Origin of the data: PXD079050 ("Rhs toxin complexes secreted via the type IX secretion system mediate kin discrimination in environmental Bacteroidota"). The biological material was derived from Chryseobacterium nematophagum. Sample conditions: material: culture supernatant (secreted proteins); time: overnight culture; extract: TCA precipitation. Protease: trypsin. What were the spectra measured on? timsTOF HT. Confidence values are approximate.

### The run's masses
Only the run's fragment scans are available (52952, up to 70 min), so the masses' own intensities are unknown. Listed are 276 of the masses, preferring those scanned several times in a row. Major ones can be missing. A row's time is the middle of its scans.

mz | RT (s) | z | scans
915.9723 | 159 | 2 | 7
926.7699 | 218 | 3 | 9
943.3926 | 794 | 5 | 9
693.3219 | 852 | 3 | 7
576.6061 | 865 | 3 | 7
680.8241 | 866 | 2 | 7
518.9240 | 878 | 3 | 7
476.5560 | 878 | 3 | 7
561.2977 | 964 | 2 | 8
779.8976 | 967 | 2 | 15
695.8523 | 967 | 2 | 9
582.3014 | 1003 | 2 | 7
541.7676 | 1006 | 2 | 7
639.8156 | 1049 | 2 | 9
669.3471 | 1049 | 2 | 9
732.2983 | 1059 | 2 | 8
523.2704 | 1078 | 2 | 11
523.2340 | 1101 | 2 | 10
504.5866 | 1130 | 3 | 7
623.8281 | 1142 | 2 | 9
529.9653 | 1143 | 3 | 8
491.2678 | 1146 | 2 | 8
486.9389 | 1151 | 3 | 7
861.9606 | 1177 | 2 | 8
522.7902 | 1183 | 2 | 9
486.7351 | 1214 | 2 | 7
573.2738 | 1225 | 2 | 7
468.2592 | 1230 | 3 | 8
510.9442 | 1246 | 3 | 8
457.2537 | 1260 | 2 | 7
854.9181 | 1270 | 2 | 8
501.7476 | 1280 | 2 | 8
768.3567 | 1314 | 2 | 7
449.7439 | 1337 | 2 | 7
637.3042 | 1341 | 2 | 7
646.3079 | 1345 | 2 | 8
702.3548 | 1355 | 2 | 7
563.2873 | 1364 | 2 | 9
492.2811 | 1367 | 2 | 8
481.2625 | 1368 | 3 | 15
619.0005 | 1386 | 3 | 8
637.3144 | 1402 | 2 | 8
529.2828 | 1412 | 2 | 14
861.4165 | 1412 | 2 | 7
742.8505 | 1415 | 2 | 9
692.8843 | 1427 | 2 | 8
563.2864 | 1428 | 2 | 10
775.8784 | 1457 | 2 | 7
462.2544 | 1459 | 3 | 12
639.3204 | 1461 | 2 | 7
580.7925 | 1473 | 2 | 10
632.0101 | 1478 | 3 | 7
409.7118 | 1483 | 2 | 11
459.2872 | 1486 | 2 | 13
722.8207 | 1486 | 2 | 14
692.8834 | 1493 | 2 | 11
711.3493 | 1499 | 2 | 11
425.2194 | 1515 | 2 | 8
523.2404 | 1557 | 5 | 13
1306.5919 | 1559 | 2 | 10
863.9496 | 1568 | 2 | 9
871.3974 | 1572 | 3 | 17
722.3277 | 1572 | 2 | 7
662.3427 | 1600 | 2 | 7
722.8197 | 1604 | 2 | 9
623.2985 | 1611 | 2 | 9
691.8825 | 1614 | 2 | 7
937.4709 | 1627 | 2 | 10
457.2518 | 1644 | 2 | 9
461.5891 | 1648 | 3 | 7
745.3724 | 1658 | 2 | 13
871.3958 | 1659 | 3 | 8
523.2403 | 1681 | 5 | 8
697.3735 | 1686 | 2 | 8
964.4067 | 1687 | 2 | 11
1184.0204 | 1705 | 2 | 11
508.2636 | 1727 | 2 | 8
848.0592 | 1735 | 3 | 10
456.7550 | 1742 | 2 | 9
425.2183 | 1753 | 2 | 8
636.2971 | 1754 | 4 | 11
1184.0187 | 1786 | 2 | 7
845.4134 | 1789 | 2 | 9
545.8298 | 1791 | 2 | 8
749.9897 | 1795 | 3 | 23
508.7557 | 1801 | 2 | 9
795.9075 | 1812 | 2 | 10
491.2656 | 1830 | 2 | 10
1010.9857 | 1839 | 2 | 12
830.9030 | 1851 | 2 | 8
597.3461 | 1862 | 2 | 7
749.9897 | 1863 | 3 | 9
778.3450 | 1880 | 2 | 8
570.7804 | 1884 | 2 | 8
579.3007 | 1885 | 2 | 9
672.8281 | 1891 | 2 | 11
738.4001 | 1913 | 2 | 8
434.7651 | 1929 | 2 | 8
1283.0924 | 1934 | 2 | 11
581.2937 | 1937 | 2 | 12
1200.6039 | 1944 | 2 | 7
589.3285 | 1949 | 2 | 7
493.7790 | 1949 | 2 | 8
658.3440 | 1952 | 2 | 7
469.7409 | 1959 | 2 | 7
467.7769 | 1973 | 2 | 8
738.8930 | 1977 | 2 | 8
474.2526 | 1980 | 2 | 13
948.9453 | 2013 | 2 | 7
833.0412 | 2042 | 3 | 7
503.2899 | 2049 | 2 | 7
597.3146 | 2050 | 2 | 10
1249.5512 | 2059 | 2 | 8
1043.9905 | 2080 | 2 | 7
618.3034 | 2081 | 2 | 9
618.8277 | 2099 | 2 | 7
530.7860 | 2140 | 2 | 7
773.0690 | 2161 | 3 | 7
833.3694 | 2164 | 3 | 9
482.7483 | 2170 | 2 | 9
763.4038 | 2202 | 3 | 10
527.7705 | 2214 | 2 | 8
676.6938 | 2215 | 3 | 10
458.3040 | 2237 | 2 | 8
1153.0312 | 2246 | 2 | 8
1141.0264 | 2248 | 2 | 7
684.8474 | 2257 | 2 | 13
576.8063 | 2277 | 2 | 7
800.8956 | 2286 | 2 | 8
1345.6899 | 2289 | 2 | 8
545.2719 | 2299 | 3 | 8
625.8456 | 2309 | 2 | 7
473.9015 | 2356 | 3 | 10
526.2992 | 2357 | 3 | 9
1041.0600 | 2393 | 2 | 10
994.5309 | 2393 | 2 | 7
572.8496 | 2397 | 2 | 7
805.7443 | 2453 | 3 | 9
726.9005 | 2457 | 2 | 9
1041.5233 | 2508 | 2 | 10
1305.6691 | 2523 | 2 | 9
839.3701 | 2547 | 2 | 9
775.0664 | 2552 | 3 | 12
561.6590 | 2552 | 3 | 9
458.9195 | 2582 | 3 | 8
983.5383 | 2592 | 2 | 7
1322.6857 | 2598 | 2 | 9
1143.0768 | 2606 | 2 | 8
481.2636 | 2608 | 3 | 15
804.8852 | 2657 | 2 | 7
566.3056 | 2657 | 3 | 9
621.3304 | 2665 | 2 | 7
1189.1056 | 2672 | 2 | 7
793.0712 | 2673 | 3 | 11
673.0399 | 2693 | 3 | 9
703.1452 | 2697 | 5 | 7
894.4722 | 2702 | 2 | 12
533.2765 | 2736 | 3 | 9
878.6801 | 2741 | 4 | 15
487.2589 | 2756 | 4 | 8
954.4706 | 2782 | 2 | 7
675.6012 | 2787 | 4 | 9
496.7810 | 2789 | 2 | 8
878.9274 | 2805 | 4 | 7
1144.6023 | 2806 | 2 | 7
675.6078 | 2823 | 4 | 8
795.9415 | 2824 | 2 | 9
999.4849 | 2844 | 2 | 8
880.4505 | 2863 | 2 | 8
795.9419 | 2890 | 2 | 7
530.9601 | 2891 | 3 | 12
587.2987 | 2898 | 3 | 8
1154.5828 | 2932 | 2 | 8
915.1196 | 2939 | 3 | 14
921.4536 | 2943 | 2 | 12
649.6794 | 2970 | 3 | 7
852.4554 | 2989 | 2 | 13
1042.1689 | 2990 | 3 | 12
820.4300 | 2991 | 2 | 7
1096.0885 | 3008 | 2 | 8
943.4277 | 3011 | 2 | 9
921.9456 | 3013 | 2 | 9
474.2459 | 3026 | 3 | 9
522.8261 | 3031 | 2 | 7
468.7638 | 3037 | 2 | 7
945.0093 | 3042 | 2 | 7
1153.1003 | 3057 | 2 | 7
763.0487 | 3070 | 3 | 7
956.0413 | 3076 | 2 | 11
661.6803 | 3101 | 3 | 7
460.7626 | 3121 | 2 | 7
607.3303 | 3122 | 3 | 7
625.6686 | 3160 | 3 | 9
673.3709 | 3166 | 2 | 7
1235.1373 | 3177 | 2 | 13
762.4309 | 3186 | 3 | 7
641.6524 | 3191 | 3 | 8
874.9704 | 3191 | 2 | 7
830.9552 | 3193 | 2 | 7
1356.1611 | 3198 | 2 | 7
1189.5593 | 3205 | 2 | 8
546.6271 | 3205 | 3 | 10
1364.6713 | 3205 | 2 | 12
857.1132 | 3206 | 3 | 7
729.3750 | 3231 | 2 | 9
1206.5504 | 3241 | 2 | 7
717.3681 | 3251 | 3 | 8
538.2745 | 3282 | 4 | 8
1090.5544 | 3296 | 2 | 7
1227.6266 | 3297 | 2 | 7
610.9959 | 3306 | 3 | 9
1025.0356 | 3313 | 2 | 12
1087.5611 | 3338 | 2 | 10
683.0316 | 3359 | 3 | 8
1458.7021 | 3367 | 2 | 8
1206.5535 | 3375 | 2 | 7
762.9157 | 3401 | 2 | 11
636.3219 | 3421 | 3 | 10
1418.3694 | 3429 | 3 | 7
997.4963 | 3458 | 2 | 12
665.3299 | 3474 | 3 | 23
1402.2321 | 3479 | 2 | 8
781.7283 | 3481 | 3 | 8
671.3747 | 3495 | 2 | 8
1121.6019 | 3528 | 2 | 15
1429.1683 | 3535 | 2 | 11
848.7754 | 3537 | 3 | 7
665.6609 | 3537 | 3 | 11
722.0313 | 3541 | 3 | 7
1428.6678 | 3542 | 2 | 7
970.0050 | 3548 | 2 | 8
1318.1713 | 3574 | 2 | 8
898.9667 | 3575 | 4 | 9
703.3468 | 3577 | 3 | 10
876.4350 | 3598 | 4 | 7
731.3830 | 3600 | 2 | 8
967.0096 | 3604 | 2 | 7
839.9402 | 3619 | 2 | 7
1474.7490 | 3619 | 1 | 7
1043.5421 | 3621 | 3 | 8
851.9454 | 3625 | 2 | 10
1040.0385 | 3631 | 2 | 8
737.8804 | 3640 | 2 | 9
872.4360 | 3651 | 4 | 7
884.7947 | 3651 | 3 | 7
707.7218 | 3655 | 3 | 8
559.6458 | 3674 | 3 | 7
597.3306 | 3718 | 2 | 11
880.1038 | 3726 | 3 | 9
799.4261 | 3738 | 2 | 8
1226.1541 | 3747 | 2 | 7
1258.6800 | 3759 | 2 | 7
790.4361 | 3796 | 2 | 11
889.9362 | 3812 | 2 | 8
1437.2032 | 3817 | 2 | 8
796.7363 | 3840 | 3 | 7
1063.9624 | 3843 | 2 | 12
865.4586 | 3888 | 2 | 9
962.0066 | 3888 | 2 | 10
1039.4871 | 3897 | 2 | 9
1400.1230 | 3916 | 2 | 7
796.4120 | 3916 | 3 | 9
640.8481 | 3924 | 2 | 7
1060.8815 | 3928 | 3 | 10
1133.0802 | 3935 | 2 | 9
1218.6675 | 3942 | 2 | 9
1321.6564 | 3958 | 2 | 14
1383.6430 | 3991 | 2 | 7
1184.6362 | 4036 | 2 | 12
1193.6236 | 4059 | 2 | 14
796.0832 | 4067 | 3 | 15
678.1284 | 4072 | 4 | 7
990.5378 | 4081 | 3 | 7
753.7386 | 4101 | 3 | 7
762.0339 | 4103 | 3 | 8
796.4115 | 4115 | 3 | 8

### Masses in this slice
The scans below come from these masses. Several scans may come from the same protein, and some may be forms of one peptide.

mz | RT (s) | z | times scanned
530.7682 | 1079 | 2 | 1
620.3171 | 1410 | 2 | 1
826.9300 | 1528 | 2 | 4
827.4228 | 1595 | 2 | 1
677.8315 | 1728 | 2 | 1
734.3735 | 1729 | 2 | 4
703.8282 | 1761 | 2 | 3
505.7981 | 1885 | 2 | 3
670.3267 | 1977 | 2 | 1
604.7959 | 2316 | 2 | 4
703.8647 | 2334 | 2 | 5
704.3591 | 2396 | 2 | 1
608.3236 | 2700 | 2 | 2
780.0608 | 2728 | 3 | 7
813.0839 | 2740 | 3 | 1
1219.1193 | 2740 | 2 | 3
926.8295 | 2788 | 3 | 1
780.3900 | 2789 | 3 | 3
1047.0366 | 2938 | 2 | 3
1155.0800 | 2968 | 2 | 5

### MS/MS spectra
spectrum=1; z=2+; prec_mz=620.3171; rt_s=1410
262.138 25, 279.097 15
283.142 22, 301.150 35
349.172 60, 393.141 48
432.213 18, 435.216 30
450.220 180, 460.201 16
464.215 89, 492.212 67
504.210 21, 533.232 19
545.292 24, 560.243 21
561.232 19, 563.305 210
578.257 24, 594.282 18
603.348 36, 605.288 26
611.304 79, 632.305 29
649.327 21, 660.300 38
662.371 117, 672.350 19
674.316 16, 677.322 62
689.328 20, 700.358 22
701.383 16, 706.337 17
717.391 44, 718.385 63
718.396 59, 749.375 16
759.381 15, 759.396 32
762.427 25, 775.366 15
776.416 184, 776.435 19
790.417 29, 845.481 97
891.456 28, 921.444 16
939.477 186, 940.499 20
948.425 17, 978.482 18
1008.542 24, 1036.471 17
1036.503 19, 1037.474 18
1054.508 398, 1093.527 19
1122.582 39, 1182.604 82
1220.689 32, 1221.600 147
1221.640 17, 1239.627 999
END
Likeliest peptide: GKDYNVLTSDK
Confidence in the match: 99%
Fragment matches: [(262.138, "y2"), (279.097, "internal DY"), (283.142, "b3-H2O"), (301.150, "b3"), (349.172, "y3"), (393.141, "internal DYN"), (432.213, "y4-H2O"), (450.220, "y4"), (464.215, "b4"), (492.212, "internal DYNV"), (545.292, "y5-H2O"), (560.243, "b5-H2O"), (561.232, "b5-NH3"), (563.305, "y5"), (578.257, "b5"), (611.304, "p-H2O 2+"), (649.327, "a6"), (660.300, "b6-NH3"), (662.371, "y6"), (677.322, "b6"), (759.381, "y7-NH3"), (776.416, "y7"), (790.417, "b7"), (891.456, "b8"), (939.477, "y8"), (978.482, "b9"), (1036.503, "y9-H2O"), (1037.474, "y9-NH3"), (1054.508, "y9"), (1093.527, "b10"), (1182.604, "y10"), (1239.627, "p")]

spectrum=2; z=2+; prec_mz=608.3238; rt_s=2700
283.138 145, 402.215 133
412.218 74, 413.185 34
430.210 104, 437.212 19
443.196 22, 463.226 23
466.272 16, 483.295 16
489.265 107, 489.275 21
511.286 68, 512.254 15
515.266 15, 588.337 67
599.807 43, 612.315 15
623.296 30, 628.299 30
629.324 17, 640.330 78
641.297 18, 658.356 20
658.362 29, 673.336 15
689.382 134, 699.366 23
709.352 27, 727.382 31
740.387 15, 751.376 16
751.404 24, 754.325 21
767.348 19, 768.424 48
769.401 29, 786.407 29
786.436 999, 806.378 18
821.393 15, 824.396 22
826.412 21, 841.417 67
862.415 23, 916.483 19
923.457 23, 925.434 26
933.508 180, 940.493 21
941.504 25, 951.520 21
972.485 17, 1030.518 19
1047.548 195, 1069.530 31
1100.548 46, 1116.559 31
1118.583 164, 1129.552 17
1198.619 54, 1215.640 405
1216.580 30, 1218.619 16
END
Likeliest peptide: PANFPTVNVEK
Confidence in the match: 99%
Fragment matches: [(283.138, "b3"), (402.215, "a4"), (412.218, "internal PTVN"), (413.185, "b4-NH3"), (430.210, "b4"), (489.265, "y4"), (511.286, "internal PTVNV"), (515.266, "y9-H2O 2+"), (588.337, "y5"), (599.807, "p-NH3 2+"), (628.299, "b6"), (640.330, "internal PTVNVE"), (689.382, "y6"), (727.382, "b7"), (768.424, "y7-H2O"), (769.401, "y7-NH3"), (786.436, "y7"), (824.396, "b8-NH3"), (841.417, "b8"), (916.483, "y8-NH3"), (923.457, "b9-NH3"), (933.508, "y8"), (940.493, "b9"), (941.504, "b9 isotope"), (1030.518, "y9-NH3"), (1047.548, "y9"), (1069.530, "b10"), (1118.583, "y10"), (1215.640, "p")]

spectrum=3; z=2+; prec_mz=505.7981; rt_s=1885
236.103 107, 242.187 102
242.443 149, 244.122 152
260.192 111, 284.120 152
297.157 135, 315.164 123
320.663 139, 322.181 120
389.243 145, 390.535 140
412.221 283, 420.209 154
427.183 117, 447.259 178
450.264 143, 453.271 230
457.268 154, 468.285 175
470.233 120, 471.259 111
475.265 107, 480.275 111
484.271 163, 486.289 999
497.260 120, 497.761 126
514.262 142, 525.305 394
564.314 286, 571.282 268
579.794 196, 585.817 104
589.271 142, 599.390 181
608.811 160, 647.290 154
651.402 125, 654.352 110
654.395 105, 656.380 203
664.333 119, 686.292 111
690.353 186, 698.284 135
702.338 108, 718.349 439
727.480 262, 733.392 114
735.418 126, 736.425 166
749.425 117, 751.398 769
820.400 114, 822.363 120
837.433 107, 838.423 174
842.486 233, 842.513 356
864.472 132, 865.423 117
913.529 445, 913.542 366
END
Likeliest peptide: PADKIPELK
Confidence in the match: 99%
Fragment matches: [(242.187, "y2-H2O"), (260.192, "y2"), (284.120, "b3"), (315.164, "internal ADK"), (389.243, "y3"), (412.221, "b4"), (453.271, "internal IPEL"), (457.268, "y8 2+"), (468.285, "y4-H2O"), (486.289, "y4"), (525.305, "b5"), (727.480, "y6"), (733.392, "b7-H2O"), (751.398, "b7"), (842.486, "y7"), (864.472, "b8"), (913.529, "y8")]

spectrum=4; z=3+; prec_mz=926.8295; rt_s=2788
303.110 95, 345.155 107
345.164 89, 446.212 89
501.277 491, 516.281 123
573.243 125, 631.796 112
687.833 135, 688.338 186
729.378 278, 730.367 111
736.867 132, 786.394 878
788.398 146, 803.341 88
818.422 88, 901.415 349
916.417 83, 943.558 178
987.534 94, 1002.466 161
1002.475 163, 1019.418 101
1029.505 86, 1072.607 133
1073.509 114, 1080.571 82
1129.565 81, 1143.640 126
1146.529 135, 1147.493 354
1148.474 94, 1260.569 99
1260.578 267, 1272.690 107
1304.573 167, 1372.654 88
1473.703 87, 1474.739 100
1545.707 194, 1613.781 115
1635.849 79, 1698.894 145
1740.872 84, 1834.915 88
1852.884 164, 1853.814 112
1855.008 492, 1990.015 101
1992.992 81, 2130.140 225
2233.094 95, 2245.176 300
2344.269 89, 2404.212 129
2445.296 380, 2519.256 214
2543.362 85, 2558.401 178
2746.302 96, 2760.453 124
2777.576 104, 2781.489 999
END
Likeliest peptide: GYLTVDGVKFPSEIEAEGN[Deamidated]GQKVVIK
Confidence in the match: 55%
Alternatives: GYLTVDGVKFPSEIEAEGNGQ[Deamidated]KVVIK [20%]; another sequence or form [25%]
Localization is not certain.
Fragment matches for the leading candidate: [(516.281, "b5-H2O"), (688.338, "b7-H2O"), (818.422, "b15 2+"), (943.558, "y9"), (987.534, "y18 2+"), (1072.607, "y10"), (1080.571, "b10"), (1143.640, "y11"), (1272.690, "y12"), (1635.849, "b15"), (1698.894, "y16"), (2130.140, "y20"), (2245.176, "y21"), (2344.269, "y22"), (2445.296, "y23"), (2519.256, "b24"), (2558.401, "y24")]

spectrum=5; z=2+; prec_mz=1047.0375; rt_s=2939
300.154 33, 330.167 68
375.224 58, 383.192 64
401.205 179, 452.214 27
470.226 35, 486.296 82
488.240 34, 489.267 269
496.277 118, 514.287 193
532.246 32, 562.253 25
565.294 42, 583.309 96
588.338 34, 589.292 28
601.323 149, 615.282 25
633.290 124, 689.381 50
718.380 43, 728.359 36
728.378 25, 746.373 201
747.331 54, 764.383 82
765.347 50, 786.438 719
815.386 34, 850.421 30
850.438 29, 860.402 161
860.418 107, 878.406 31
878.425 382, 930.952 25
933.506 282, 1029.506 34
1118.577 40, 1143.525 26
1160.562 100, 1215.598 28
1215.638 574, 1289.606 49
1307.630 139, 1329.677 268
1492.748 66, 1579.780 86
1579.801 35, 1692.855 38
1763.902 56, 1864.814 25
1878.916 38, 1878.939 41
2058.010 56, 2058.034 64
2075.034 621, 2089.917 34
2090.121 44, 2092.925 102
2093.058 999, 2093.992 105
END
Against scan 2, this peptide measures about 877.43 Da heavier. The peaks in common include scan 2's y4, y5, y6, y7, y8 and y10. Moved by the same mass: scan 2's b3 to 1160.562 (b11 here), b4 to 1307.630 (b12 here).
Likeliest peptide: TIDALSYNPANFPTVNVEK
Confidence in the match: 99%
Fragment matches: [(300.154, "internal IDA"), (330.167, "b3"), (375.224, "y3"), (383.192, "b4-H2O"), (401.205, "b4"), (486.296, "a5"), (489.267, "y4"), (496.277, "b5-H2O"), (514.287, "b5"), (583.309, "b6-H2O"), (588.338, "y5"), (601.323, "b6"), (689.381, "y6"), (746.373, "b7-H2O"), (764.383, "b7"), (786.438, "y7"), (860.418, "b8-H2O"), (878.425, "b8"), (930.952, "y17-H2O 2+"), (933.506, "y8"), (1118.577, "y10"), (1143.525, "b11-NH3"), (1160.562, "b11"), (1215.638, "y11"), (1289.606, "b12-H2O"), (1307.630, "b12"), (1329.677, "y12"), (1492.748, "y13"), (1579.780, "y14"), (1692.855, "y15"), (1763.902, "y16"), (1878.916, "y17"), (2093.058, "p")]

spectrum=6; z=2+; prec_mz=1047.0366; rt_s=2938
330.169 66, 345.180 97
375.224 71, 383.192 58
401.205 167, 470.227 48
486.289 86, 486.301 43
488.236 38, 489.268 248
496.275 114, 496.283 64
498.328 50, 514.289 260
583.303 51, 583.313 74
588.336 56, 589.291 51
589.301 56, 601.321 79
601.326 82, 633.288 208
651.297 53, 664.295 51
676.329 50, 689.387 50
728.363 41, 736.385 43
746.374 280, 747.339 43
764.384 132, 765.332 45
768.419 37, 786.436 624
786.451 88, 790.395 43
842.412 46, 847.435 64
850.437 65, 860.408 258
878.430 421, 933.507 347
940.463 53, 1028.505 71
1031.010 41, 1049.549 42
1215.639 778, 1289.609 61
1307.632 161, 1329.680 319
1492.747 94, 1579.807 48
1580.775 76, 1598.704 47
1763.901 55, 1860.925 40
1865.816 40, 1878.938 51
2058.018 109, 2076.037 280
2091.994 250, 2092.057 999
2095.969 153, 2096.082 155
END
The same precursor as scan 5 and at about the same time. Shared peaks include scan 5's y6, y7, y8, y11, y12, y13, y16 and y17.
Likeliest peptide: TIDALSYNPANFPTVNVEK
Confidence in the match: 99%
Fragment matches: [(330.169, "b3"), (375.224, "y3"), (383.192, "b4-H2O"), (401.205, "b4"), (489.268, "y4"), (496.275, "b5-H2O"), (514.289, "b5"), (583.313, "b6-H2O"), (588.336, "y5"), (601.321, "b6"), (689.387, "y6"), (736.385, "a7"), (746.374, "b7-H2O"), (764.384, "b7"), (768.419, "y7-H2O"), (786.436, "y7"), (790.395, "y14 2+"), (850.437, "a8"), (860.408, "b8-H2O"), (878.430, "b8"), (933.507, "y8"), (1028.505, "b10-H2O"), (1215.639, "y11"), (1289.609, "b12-H2O"), (1307.632, "b12"), (1329.680, "y12"), (1492.747, "y13"), (1763.901, "y16"), (1860.925, "y17-H2O"), (1878.938, "y17")]

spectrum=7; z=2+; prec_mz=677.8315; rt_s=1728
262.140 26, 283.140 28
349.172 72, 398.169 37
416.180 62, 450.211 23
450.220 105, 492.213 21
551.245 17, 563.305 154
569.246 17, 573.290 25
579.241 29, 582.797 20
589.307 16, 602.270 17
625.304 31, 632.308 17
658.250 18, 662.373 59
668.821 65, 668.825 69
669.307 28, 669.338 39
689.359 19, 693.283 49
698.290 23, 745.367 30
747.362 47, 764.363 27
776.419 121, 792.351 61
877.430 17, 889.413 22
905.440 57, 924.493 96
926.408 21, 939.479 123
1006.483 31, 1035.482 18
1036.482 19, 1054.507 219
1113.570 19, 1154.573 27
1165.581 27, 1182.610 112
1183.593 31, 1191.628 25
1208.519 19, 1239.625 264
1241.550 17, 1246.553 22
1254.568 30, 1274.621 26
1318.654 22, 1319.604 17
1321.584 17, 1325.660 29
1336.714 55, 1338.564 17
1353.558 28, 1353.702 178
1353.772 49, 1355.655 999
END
Compared with scan 1, the neutral mass is about 115.03 Da heavier. Shared peaks include that scan's y3, y4, y5, y6, y7, y8, y9 and y10. Shifted by that mass: scan 1's b3 to 416.180 (b4 here), b4 to 579.241 (b5 here), b5 to 693.283 (b6 here), b6 to 792.351 (b7 here), b7 to 905.440 (b8 here).
Likeliest peptide: DGKDYNVLTSDK
Confidence in the match: 99%
Fragment matches: [(262.140, "y2"), (283.140, "b3-H2O"), (349.172, "y3"), (398.169, "b4-H2O"), (416.180, "b4"), (450.220, "y4"), (492.213, "internal DYNV"), (551.245, "a5"), (563.305, "y5"), (579.241, "b5"), (582.797, "y10-H2O 2+"), (662.373, "y6"), (668.821, "p-H2O 2+"), (669.307, "p-NH3 2+"), (693.283, "b6"), (764.363, "a7"), (776.419, "y7"), (792.351, "b7"), (905.440, "b8"), (939.479, "y8"), (1006.483, "b9"), (1036.482, "y9-H2O"), (1054.507, "y9"), (1165.581, "y10-NH3"), (1182.610, "y10"), (1239.625, "y11")]

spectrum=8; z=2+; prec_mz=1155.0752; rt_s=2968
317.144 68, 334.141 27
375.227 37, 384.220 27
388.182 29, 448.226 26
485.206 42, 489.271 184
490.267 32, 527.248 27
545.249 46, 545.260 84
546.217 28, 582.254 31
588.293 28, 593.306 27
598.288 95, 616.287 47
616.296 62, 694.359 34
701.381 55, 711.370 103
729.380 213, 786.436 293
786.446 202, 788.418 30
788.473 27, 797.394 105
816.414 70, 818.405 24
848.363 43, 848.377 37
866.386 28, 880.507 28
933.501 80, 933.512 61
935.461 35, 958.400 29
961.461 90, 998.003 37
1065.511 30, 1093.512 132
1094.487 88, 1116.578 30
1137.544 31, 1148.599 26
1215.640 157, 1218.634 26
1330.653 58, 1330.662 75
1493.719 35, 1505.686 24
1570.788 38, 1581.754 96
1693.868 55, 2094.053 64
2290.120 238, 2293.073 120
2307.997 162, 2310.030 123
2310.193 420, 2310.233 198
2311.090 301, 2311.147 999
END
Relative to scan 5, the neutral mass is about 216.08 Da heavier. Recurring here: scan 5's y3, y4, y7, y8 and y11. Shifted by that mass: scan 5's b8 to 1094.487 (b10 here).
Likeliest peptide: SQTIDALSYN[Deamidated]PANFPTVNVEK
Confidence in the match: 98%
Fragment matches: [(317.144, "b3"), (375.227, "y3"), (489.271, "y4"), (527.248, "b5-H2O"), (545.260, "b5"), (598.288, "b6-H2O"), (616.296, "b6"), (701.381, "a7"), (711.370, "b7-H2O"), (729.380, "b7"), (786.436, "y7"), (788.418, "a8"), (816.414, "b8"), (933.501, "y8"), (961.461, "b9-H2O"), (1094.487, "b10"), (1215.640, "y11"), (1330.662, "y12"), (1493.719, "y13"), (1505.686, "b14-H2O"), (1693.868, "y15"), (2094.053, "y19")]

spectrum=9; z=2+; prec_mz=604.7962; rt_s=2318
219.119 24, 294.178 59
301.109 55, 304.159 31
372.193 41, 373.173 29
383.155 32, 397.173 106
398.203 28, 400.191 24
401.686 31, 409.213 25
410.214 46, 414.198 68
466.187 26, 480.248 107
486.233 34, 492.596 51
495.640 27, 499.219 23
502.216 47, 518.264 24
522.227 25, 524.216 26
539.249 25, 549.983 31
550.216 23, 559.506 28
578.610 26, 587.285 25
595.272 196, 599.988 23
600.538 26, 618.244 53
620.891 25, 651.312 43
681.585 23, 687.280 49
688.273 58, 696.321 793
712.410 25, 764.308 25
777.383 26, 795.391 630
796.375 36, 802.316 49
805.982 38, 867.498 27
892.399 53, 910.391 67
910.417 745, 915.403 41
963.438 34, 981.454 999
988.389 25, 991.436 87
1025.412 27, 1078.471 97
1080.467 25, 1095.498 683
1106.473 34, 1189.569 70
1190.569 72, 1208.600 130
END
Likeliest peptide: INADVTDADFK
Confidence in the match: 99%
Fragment matches: [(294.178, "y2"), (397.173, "b4-NH3"), (398.203, "y7 2+"), (409.213, "y3"), (414.198, "b4"), (480.248, "y4"), (539.249, "y10-H2O 2+"), (595.272, "y5"), (696.321, "y6"), (777.383, "y7-H2O"), (795.391, "y7"), (892.399, "y8-H2O"), (910.417, "y8"), (915.403, "b9"), (963.438, "y9-H2O"), (981.454, "y9"), (1078.471, "y10-NH3"), (1095.498, "y10")]

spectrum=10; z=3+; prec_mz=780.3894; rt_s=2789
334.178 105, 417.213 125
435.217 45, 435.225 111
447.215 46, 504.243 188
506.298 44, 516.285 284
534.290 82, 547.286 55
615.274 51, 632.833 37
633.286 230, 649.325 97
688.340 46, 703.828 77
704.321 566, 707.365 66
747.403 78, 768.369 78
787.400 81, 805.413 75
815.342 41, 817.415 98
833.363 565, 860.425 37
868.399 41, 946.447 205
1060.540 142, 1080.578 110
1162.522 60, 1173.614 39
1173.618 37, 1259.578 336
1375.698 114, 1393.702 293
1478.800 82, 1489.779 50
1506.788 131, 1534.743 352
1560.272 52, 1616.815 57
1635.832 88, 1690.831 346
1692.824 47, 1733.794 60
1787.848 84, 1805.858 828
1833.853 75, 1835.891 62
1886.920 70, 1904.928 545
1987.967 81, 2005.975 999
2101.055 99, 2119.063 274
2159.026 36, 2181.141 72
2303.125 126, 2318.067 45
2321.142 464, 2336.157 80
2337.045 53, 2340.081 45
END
Likeliest peptide: GYLTVDGVKFPSEIEAEGN[Deamidated]GQK
Confidence in the match: 75%
Alternatives: GYLTVDGVKFPSEIEAEGNGQ[Deamidated]K [20%]
Localization is not certain.
Fragment matches for the leading candidate: [(334.178, "b3"), (417.213, "b4-H2O"), (435.225, "b4"), (504.243, "y5"), (506.298, "a5"), (516.285, "b5-H2O"), (534.290, "b5"), (615.274, "y6-H2O"), (632.833, "b12 2+"), (633.286, "y6"), (649.325, "b6"), (703.828, "y13 2+"), (704.321, "y7"), (787.400, "b8-H2O"), (805.413, "b8"), (817.415, "y15 2+"), (833.363, "y8"), (946.447, "y9"), (1080.578, "b10"), (1162.522, "y11"), (1259.578, "y12"), (1375.698, "b13-H2O"), (1393.702, "b13"), (1478.800, "a14"), (1506.788, "b14"), (1534.743, "y14"), (1635.832, "b15"), (1690.831, "y16"), (1787.848, "y17-H2O"), (1805.858, "y17"), (1886.920, "y18-H2O"), (1904.928, "y18"), (1987.967, "y19-H2O"), (2005.975, "y19"), (2101.055, "y20-H2O"), (2119.063, "y20")]

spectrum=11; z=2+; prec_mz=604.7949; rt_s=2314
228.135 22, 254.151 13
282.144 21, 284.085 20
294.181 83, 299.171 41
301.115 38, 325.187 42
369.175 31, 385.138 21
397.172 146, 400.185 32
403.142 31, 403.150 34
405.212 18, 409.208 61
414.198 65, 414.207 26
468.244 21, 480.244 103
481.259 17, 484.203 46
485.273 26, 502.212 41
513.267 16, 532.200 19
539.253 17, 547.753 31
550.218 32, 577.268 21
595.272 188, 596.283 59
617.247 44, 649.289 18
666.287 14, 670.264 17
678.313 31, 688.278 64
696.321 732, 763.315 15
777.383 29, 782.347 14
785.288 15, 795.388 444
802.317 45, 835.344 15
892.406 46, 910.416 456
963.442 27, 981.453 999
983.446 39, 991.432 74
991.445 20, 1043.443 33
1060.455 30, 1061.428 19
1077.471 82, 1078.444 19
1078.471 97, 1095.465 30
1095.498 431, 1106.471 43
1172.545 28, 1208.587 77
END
Same precursor as scan 9 and at about the same time. Shared peaks include scan 9's y3, y4, y5, y6, y7, y8, y9 and y10.
Likeliest peptide: INADVTDADFK
Confidence in the match: 99%
Fragment matches: [(228.135, "b2"), (282.144, "b3-NH3"), (294.181, "y2"), (299.171, "b3"), (301.115, "internal NAD"), (397.172, "b4-NH3"), (400.185, "internal NADV"), (409.208, "y3"), (414.198, "b4"), (480.244, "y4"), (485.273, "a5"), (513.267, "b5"), (595.272, "y5"), (596.283, "p-NH3 2+"), (678.313, "y6-H2O"), (696.321, "y6"), (777.383, "y7-H2O"), (795.388, "y7"), (892.406, "y8-H2O"), (910.416, "y8"), (963.442, "y9-H2O"), (981.453, "y9"), (1078.471, "y10-NH3"), (1095.498, "y10"), (1208.587, "p")]

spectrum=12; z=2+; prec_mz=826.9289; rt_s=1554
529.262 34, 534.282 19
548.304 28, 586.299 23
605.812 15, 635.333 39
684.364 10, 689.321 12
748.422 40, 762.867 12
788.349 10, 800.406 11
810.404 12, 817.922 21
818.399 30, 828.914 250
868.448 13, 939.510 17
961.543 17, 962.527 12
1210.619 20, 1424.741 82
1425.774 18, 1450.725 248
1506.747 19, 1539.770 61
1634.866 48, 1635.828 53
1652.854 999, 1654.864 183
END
Likeliest peptide: IDGKDYNVLTSDKGK
Confidence in the match: 99%
Fragment matches: [(529.262, "b5"), (635.333, "y6"), (684.364, "y12 2+"), (748.422, "y7"), (817.922, "p-H2O 2+"), (1424.741, "y13"), (1506.747, "b14"), (1539.770, "y14"), (1652.854, "p")]

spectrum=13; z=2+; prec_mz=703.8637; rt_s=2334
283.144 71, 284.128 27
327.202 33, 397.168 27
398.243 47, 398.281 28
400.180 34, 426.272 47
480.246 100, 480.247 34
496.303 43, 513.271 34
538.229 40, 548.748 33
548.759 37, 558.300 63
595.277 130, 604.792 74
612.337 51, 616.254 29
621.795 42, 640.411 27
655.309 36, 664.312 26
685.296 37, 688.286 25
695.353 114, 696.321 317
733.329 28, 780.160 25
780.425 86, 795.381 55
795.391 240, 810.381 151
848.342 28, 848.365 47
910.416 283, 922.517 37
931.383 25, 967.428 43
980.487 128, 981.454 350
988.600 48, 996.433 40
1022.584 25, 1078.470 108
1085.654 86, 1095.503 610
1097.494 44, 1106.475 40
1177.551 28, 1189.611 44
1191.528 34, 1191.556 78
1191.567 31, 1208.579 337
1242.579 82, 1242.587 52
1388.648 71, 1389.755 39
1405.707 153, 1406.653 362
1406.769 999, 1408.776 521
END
Compared with scan 9, this peptide measures about 198.13 Da heavier. Shared peaks include scan 9's y4, y5, y6, y7, y8, y9 and y10. Moved by the same mass: scan 9's b4 to 612.337 (b6 here).
Likeliest peptide: VVINADVTDADFK
Confidence in the match: 99%
Fragment matches: [(327.202, "internal VIN"), (398.243, "internal VINA"), (400.180, "internal NADV"), (426.272, "b4"), (480.246, "y4"), (595.277, "y5"), (604.792, "y11 2+"), (612.337, "b6"), (695.353, "p-NH3 2+"), (696.321, "y6"), (795.391, "y7"), (910.416, "y8"), (981.454, "y9"), (1078.470, "y10-NH3"), (1095.503, "y10"), (1191.556, "y11-NH3"), (1208.579, "y11")]

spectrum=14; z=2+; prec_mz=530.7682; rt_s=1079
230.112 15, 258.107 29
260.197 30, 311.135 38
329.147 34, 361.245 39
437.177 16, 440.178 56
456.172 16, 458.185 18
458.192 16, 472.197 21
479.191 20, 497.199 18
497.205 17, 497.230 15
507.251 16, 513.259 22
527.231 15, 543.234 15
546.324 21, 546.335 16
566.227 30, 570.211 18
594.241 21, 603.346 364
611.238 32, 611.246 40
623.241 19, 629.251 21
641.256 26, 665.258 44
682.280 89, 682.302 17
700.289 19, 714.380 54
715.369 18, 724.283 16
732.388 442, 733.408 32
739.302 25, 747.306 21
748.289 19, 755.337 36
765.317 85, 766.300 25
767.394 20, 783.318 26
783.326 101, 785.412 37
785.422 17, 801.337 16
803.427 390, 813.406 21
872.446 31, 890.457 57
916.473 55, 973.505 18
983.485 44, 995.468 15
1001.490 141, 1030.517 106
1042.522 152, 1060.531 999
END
Likeliest peptide: ST[Dehydrated]SAEGNATIK
Confidence in the match: 65%
Alternatives: S[Dehydrated]TSAEGNATIK [25%]
Localization is not certain.
Fragment matches for the leading candidate: [(230.112, "a3"), (258.107, "b3"), (260.197, "y2"), (311.135, "b4-H2O"), (329.147, "b4"), (361.245, "y3"), (440.178, "b5-H2O"), (458.185, "b5"), (497.199, "b6-H2O"), (546.324, "y5"), (603.346, "y6"), (611.238, "b7-H2O"), (629.251, "b7"), (682.280, "b8-H2O"), (700.289, "b8"), (714.380, "y7-H2O"), (732.388, "y7"), (783.326, "b9-H2O"), (785.412, "y8-H2O"), (801.337, "b9"), (803.427, "y8"), (872.446, "y9-H2O"), (890.457, "y9"), (1060.531, "p")]

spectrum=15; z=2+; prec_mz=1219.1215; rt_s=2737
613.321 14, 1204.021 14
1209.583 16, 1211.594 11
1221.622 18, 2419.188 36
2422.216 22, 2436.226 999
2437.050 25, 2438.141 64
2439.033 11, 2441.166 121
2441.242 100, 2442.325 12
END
Likeliest peptide: no reliable match

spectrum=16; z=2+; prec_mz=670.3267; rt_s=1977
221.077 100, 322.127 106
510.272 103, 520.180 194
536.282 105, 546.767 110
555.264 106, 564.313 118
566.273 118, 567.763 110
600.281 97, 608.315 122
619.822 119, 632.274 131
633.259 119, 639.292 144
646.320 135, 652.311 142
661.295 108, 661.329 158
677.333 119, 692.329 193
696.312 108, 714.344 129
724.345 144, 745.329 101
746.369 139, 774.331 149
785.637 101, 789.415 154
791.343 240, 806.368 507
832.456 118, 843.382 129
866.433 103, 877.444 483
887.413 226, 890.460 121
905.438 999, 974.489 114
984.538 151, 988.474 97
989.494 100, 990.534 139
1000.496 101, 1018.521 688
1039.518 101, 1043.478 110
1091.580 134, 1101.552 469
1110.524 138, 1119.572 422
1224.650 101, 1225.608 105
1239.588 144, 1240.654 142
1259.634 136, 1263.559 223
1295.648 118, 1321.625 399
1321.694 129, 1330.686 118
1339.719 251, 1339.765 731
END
Likeliest peptide: IDGKDYNVLTSD
Confidence in the match: 80%
Alternatives: another sequence or form [20%]
Fragment matches: [(221.077, "y2"), (322.127, "y3"), (661.329, "p-H2O 2+"), (692.329, "b6"), (806.368, "b7"), (877.444, "a8"), (887.413, "b8-H2O"), (905.438, "b8"), (990.534, "a9"), (1000.496, "b9-H2O"), (1018.521, "b9"), (1091.580, "a10"), (1101.552, "b10-H2O"), (1119.572, "b10")]

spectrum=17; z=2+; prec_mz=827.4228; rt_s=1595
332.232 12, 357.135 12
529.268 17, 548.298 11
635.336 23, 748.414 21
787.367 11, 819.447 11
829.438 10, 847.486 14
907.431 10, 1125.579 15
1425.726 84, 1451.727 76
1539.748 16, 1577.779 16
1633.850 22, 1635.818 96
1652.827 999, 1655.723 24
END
Compared with scan 12, the neutral mass is about 0.99 Da heavier. Shared peaks include scan 12's b5, y6 and y7. Moved by the same mass: scan 12's y13 to 1425.726.
Likeliest peptide: IDGKDYN[Deamidated]VLTSDKGK
Confidence in the match: 85%
Alternatives: another sequence or form [15%]
Fragment matches: [(332.232, "y3"), (529.268, "b5"), (635.336, "y6"), (748.414, "y7"), (847.486, "y8"), (1125.579, "y10"), (1425.726, "y13")]

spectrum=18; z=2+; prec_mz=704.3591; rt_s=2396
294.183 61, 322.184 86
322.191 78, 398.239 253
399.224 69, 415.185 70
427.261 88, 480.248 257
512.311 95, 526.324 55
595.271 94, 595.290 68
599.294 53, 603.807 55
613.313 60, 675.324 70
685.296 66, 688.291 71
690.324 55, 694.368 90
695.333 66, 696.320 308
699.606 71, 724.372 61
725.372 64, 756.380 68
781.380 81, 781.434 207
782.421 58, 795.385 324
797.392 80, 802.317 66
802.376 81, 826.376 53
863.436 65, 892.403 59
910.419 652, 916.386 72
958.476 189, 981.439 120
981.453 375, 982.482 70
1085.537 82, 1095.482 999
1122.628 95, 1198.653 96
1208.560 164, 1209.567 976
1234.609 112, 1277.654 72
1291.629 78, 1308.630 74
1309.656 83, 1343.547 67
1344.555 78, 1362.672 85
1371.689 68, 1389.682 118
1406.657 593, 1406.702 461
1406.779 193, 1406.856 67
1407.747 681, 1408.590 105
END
Compared with scan 13, the neutral mass is about 0.99 Da heavier. Recurring here: that scan's y4, y5, y6, y7, y8 and y9. Moved by the same mass: that scan's b4 to 427.261, b6 to 613.313, y11 to 1209.567.
Likeliest peptide: VVIN[Deamidated]ADVTDADFK
Confidence in the match: 65%
Alternatives: another sequence or form [35%]
Fragment matches: [(294.183, "y2"), (399.224, "internal VIN[Deamidated]A"), (415.185, "internal IN[Deamidated]AD"), (427.261, "b4"), (480.248, "y4"), (595.271, "y5"), (613.313, "b6"), (694.368, "b7-H2O"), (696.320, "y6"), (795.385, "y7"), (892.403, "y8-H2O"), (910.419, "y8"), (981.453, "y9"), (982.482, "b10-NH3"), (1209.567, "y11"), (1308.630, "y12")]

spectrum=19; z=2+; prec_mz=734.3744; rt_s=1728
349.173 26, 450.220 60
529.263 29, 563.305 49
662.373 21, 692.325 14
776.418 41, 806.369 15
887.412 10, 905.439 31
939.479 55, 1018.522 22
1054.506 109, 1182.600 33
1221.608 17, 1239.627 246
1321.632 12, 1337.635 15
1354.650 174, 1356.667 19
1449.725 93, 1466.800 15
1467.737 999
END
Compared with scan 7, this peptide measures about 113.09 Da heavier. The peaks in common include scan 7's y4, y5, y6, y7, y8, y9, y10 and y11. Shifted by that mass: that scan's b4 to 529.263 (b5 here), b5 to 692.325 (b6 here), b6 to 806.369 (b7 here), b7 to 905.439 (b8 here), b8 to 1018.522 (b9 here).
Likeliest peptide: IDGKDYNVLTSDK
Confidence in the match: 99%
Fragment matches: [(349.173, "y3"), (450.220, "y4"), (529.263, "b5"), (563.305, "y5"), (662.373, "y6"), (692.325, "b6"), (776.418, "y7"), (806.369, "b7"), (905.439, "b8"), (939.479, "y8"), (1018.522, "b9"), (1054.506, "y9"), (1182.600, "y10"), (1221.608, "y11-H2O"), (1239.627, "y11"), (1321.632, "b12"), (1337.635, "y12-NH3"), (1354.650, "y12"), (1467.737, "p")]

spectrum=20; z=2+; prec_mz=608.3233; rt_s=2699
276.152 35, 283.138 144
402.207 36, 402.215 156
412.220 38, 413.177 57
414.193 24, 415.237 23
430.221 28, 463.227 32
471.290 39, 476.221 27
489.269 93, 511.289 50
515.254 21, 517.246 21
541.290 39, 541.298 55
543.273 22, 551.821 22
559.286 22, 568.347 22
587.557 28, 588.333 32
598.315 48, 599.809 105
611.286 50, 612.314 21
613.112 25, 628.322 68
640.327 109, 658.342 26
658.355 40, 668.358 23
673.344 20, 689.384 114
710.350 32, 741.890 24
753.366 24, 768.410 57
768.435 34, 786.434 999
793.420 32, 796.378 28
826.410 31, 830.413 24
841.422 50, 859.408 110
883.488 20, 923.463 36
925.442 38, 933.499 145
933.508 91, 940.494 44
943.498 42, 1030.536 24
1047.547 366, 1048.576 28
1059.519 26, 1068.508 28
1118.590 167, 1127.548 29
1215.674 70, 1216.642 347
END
The same precursor as scan 2 and at about the same time. Recurring here: scan 2's b9, y4, y5, y6, y7, y8, y9 and y10.
Likeliest peptide: PANFPTVNVEK
Confidence in the match: 99%
Fragment matches: [(276.152, "y2"), (283.138, "b3"), (412.220, "internal PTVN"), (413.177, "b4-NH3"), (489.269, "y4"), (511.289, "internal PTVNV"), (588.333, "y5"), (599.809, "p-NH3 2+"), (611.286, "b6-NH3"), (640.327, "internal PTVNVE"), (689.384, "y6"), (710.350, "b7-NH3"), (768.435, "y7-H2O"), (786.434, "y7"), (841.422, "b8"), (923.463, "b9-NH3"), (933.508, "y8"), (940.494, "b9"), (1030.536, "y9-NH3"), (1047.547, "y9"), (1118.590, "y10")]

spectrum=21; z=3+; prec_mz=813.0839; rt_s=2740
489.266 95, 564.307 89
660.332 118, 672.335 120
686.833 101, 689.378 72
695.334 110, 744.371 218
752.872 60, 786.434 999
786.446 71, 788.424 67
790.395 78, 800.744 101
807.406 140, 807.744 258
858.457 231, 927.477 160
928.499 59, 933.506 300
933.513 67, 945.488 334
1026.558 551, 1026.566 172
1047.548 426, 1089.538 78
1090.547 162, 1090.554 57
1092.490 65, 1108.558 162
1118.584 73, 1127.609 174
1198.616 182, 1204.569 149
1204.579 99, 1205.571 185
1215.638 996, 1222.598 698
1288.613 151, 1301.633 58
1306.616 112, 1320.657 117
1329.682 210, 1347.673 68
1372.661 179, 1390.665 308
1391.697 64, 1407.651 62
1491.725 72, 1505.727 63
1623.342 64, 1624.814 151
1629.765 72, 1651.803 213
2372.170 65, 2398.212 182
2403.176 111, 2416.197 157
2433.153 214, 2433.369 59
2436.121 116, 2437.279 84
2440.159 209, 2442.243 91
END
Relative to scan 8, this peptide measures about 128.09 Da heavier. Shared peaks include that scan's y4, y7, y8 and y11. Moved by the same mass: that scan's b10 to 1222.598 (b11 here).
Likeliest peptide: KSQ[Deamidated]TIDALSYNPANFPTVNVEK
Confidence in the match: 80%
Alternatives: another sequence or form [20%]
Fragment matches: [(489.266, "y4"), (660.332, "b12 2+"), (686.833, "b13-H2O 2+"), (689.378, "y6"), (752.872, "b14 2+"), (786.434, "y7"), (790.395, "y14 2+"), (807.406, "p-NH3 3+"), (807.744, "p-NH3 3+ isotope"), (858.457, "b8"), (927.477, "b9-H2O"), (933.506, "y8"), (945.488, "b9"), (1047.548, "y9"), (1090.547, "b10-H2O"), (1108.558, "b10"), (1118.584, "y10"), (1198.616, "y11-NH3"), (1204.579, "b11-H2O"), (1205.571, "b11-NH3"), (1215.638, "y11"), (1222.598, "b11"), (1301.633, "b12-H2O"), (1329.682, "y12"), (1372.661, "b13-H2O"), (1651.803, "b15")]

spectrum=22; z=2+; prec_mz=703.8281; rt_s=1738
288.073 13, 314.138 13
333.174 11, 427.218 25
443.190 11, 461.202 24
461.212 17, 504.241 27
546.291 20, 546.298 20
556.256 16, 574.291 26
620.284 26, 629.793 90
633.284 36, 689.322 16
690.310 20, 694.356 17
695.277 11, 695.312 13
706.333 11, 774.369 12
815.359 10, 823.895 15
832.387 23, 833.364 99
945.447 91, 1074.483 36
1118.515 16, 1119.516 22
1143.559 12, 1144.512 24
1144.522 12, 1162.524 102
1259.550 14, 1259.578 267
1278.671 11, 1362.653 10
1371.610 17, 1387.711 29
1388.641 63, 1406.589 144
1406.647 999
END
Likeliest peptide: FPSEIEAEGNGQ[Deamidated]K
Confidence in the match: 75%
Alternatives: FPSEIEAEGN[Deamidated]GQK [15%]
Localization is not certain.
Fragment matches for the leading candidate: [(333.174, "y3"), (427.218, "internal PSEI"), (443.190, "b4-H2O"), (461.202, "b4"), (504.241, "y5"), (546.291, "a5"), (574.291, "b5"), (633.284, "y6"), (695.312, "p-NH3 2+"), (774.369, "b7"), (815.359, "y8-H2O"), (833.364, "y8"), (1074.483, "b10"), (1144.512, "y11-H2O"), (1162.524, "y11"), (1259.578, "y12"), (1406.647, "p")]

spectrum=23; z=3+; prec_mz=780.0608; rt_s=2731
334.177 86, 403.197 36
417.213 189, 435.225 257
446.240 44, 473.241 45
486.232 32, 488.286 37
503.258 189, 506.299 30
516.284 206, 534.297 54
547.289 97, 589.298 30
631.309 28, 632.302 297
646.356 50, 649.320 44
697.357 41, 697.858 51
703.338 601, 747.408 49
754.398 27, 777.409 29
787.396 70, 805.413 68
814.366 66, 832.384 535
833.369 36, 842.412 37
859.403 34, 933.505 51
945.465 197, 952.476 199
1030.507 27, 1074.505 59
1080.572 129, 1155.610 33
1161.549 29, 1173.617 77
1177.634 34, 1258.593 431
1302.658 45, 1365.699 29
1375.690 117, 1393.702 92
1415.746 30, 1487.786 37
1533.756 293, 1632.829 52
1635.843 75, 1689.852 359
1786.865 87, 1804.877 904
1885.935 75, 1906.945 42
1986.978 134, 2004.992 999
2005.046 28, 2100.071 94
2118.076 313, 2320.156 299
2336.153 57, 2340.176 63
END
Likeliest peptide: GYLTVDGVKFPSEIEAEGNGQK
Confidence in the match: 99%
Fragment matches: [(334.177, "b3"), (417.213, "b4-H2O"), (435.225, "b4"), (446.240, "y4"), (473.241, "y9 2+"), (486.232, "y5-NH3"), (503.258, "y5"), (506.299, "a5"), (516.284, "b5-H2O"), (534.297, "b5"), (631.309, "b6-H2O"), (632.302, "y6"), (649.320, "b6"), (697.357, "b13 2+"), (697.858, "b13 2+ isotope"), (703.338, "y7"), (787.396, "b8-H2O"), (805.413, "b8"), (814.366, "y8-H2O"), (832.384, "y8"), (933.505, "b9"), (945.465, "y9"), (952.476, "y18 2+"), (1074.505, "y10"), (1080.572, "b10"), (1161.549, "y11"), (1177.634, "b11"), (1258.593, "y12"), (1375.690, "b13-H2O"), (1393.702, "b13"), (1533.756, "y14"), (1632.829, "y15"), (1635.843, "b15"), (1689.852, "y16"), (1786.865, "y17-H2O"), (1804.877, "y17"), (1885.935, "y18-H2O"), (1986.978, "y19-H2O"), (2004.992, "y19"), (2100.071, "y20-H2O"), (2118.076, "y20")]

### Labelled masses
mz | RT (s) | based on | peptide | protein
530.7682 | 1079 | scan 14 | ST[Dehydrated]SAEGNATIK (site uncertain) | Outer membrane lipoprotein carrier protein LolA (A0A3M7LCP9)
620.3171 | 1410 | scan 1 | GKDYNVLTSDK | Outer membrane lipoprotein carrier protein LolA (A0A3M7LCP9)
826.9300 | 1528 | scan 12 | IDGKDYNVLTSDKGK | Outer membrane lipoprotein carrier protein LolA (A0A3M7LCP9)
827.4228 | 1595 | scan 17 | IDGKDYN[Deamidated]VLTSDKGK | Outer membrane lipoprotein carrier protein LolA (A0A3M7LCP9)
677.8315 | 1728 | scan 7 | DGKDYNVLTSDK | Outer membrane lipoprotein carrier protein LolA (A0A3M7LCP9)
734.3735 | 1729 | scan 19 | IDGKDYNVLTSDK | Outer membrane lipoprotein carrier protein LolA (A0A3M7LCP9)
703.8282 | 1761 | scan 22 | FPSEIEAEGNGQ[Deamidated]K (site uncertain) | Outer membrane lipoprotein carrier protein LolA (A0A3M7LCP9)
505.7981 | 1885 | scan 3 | PADKIPELK | Outer membrane lipoprotein carrier protein LolA (A0A3M7LCP9)
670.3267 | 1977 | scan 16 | IDGKDYNVLTSD (uncertain) | Outer membrane lipoprotein carrier protein LolA (A0A3M7LCP9), if the peptide is right
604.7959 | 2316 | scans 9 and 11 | INADVTDADFK | Outer membrane lipoprotein carrier protein LolA (A0A3M7LCP9)
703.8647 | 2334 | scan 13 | VVINADVTDADFK | Outer membrane lipoprotein carrier protein LolA (A0A3M7LCP9)
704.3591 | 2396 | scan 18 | VVIN[Deamidated]ADVTDADFK (uncertain) | Outer membrane lipoprotein carrier protein LolA (A0A3M7LCP9), if the peptide is right
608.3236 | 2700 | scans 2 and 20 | PANFPTVNVEK | Outer membrane lipoprotein carrier protein LolA (A0A3M7LCP9)
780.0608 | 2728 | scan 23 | GYLTVDGVKFPSEIEAEGNGQK | Outer membrane lipoprotein carrier protein LolA (A0A3M7LCP9)
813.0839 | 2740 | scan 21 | KSQ[Deamidated]TIDALSYNPANFPTVNVEK (uncertain) | Outer membrane lipoprotein carrier protein LolA (A0A3M7LCP9), if the peptide is right
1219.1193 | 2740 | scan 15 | unassigned | -
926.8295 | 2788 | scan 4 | GYLTVDGVKFPSEIEAEGN[Deamidated]GQKVVIK (uncertain) | Outer membrane lipoprotein carrier protein LolA (A0A3M7LCP9), if the peptide is right
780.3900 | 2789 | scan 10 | GYLTVDGVKFPSEIEAEGN[Deamidated]GQK (site uncertain) | Outer membrane lipoprotein carrier protein LolA (A0A3M7LCP9)
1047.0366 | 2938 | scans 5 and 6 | TIDALSYNPANFPTVNVEK | Outer membrane lipoprotein carrier protein LolA (A0A3M7LCP9)
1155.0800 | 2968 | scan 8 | SQTIDALSYN[Deamidated]PANFPTVNVEK | Outer membrane lipoprotein carrier protein LolA (A0A3M7LCP9)

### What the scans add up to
- Scans 1, 2, 3, 5, 6, 7, 8, 9, 10, 11, 12, 13, 14, 17, 19, 20, 22 and 23: 13 peptides of Outer membrane lipoprotein carrier protein LolA (D1632_06185, A0A3M7LCP9). These scans cover residues 117-125, 127-162, 175-207 and 215-227 of its 227 residues. Scans 4, 16, 18 and 21 may belong here too.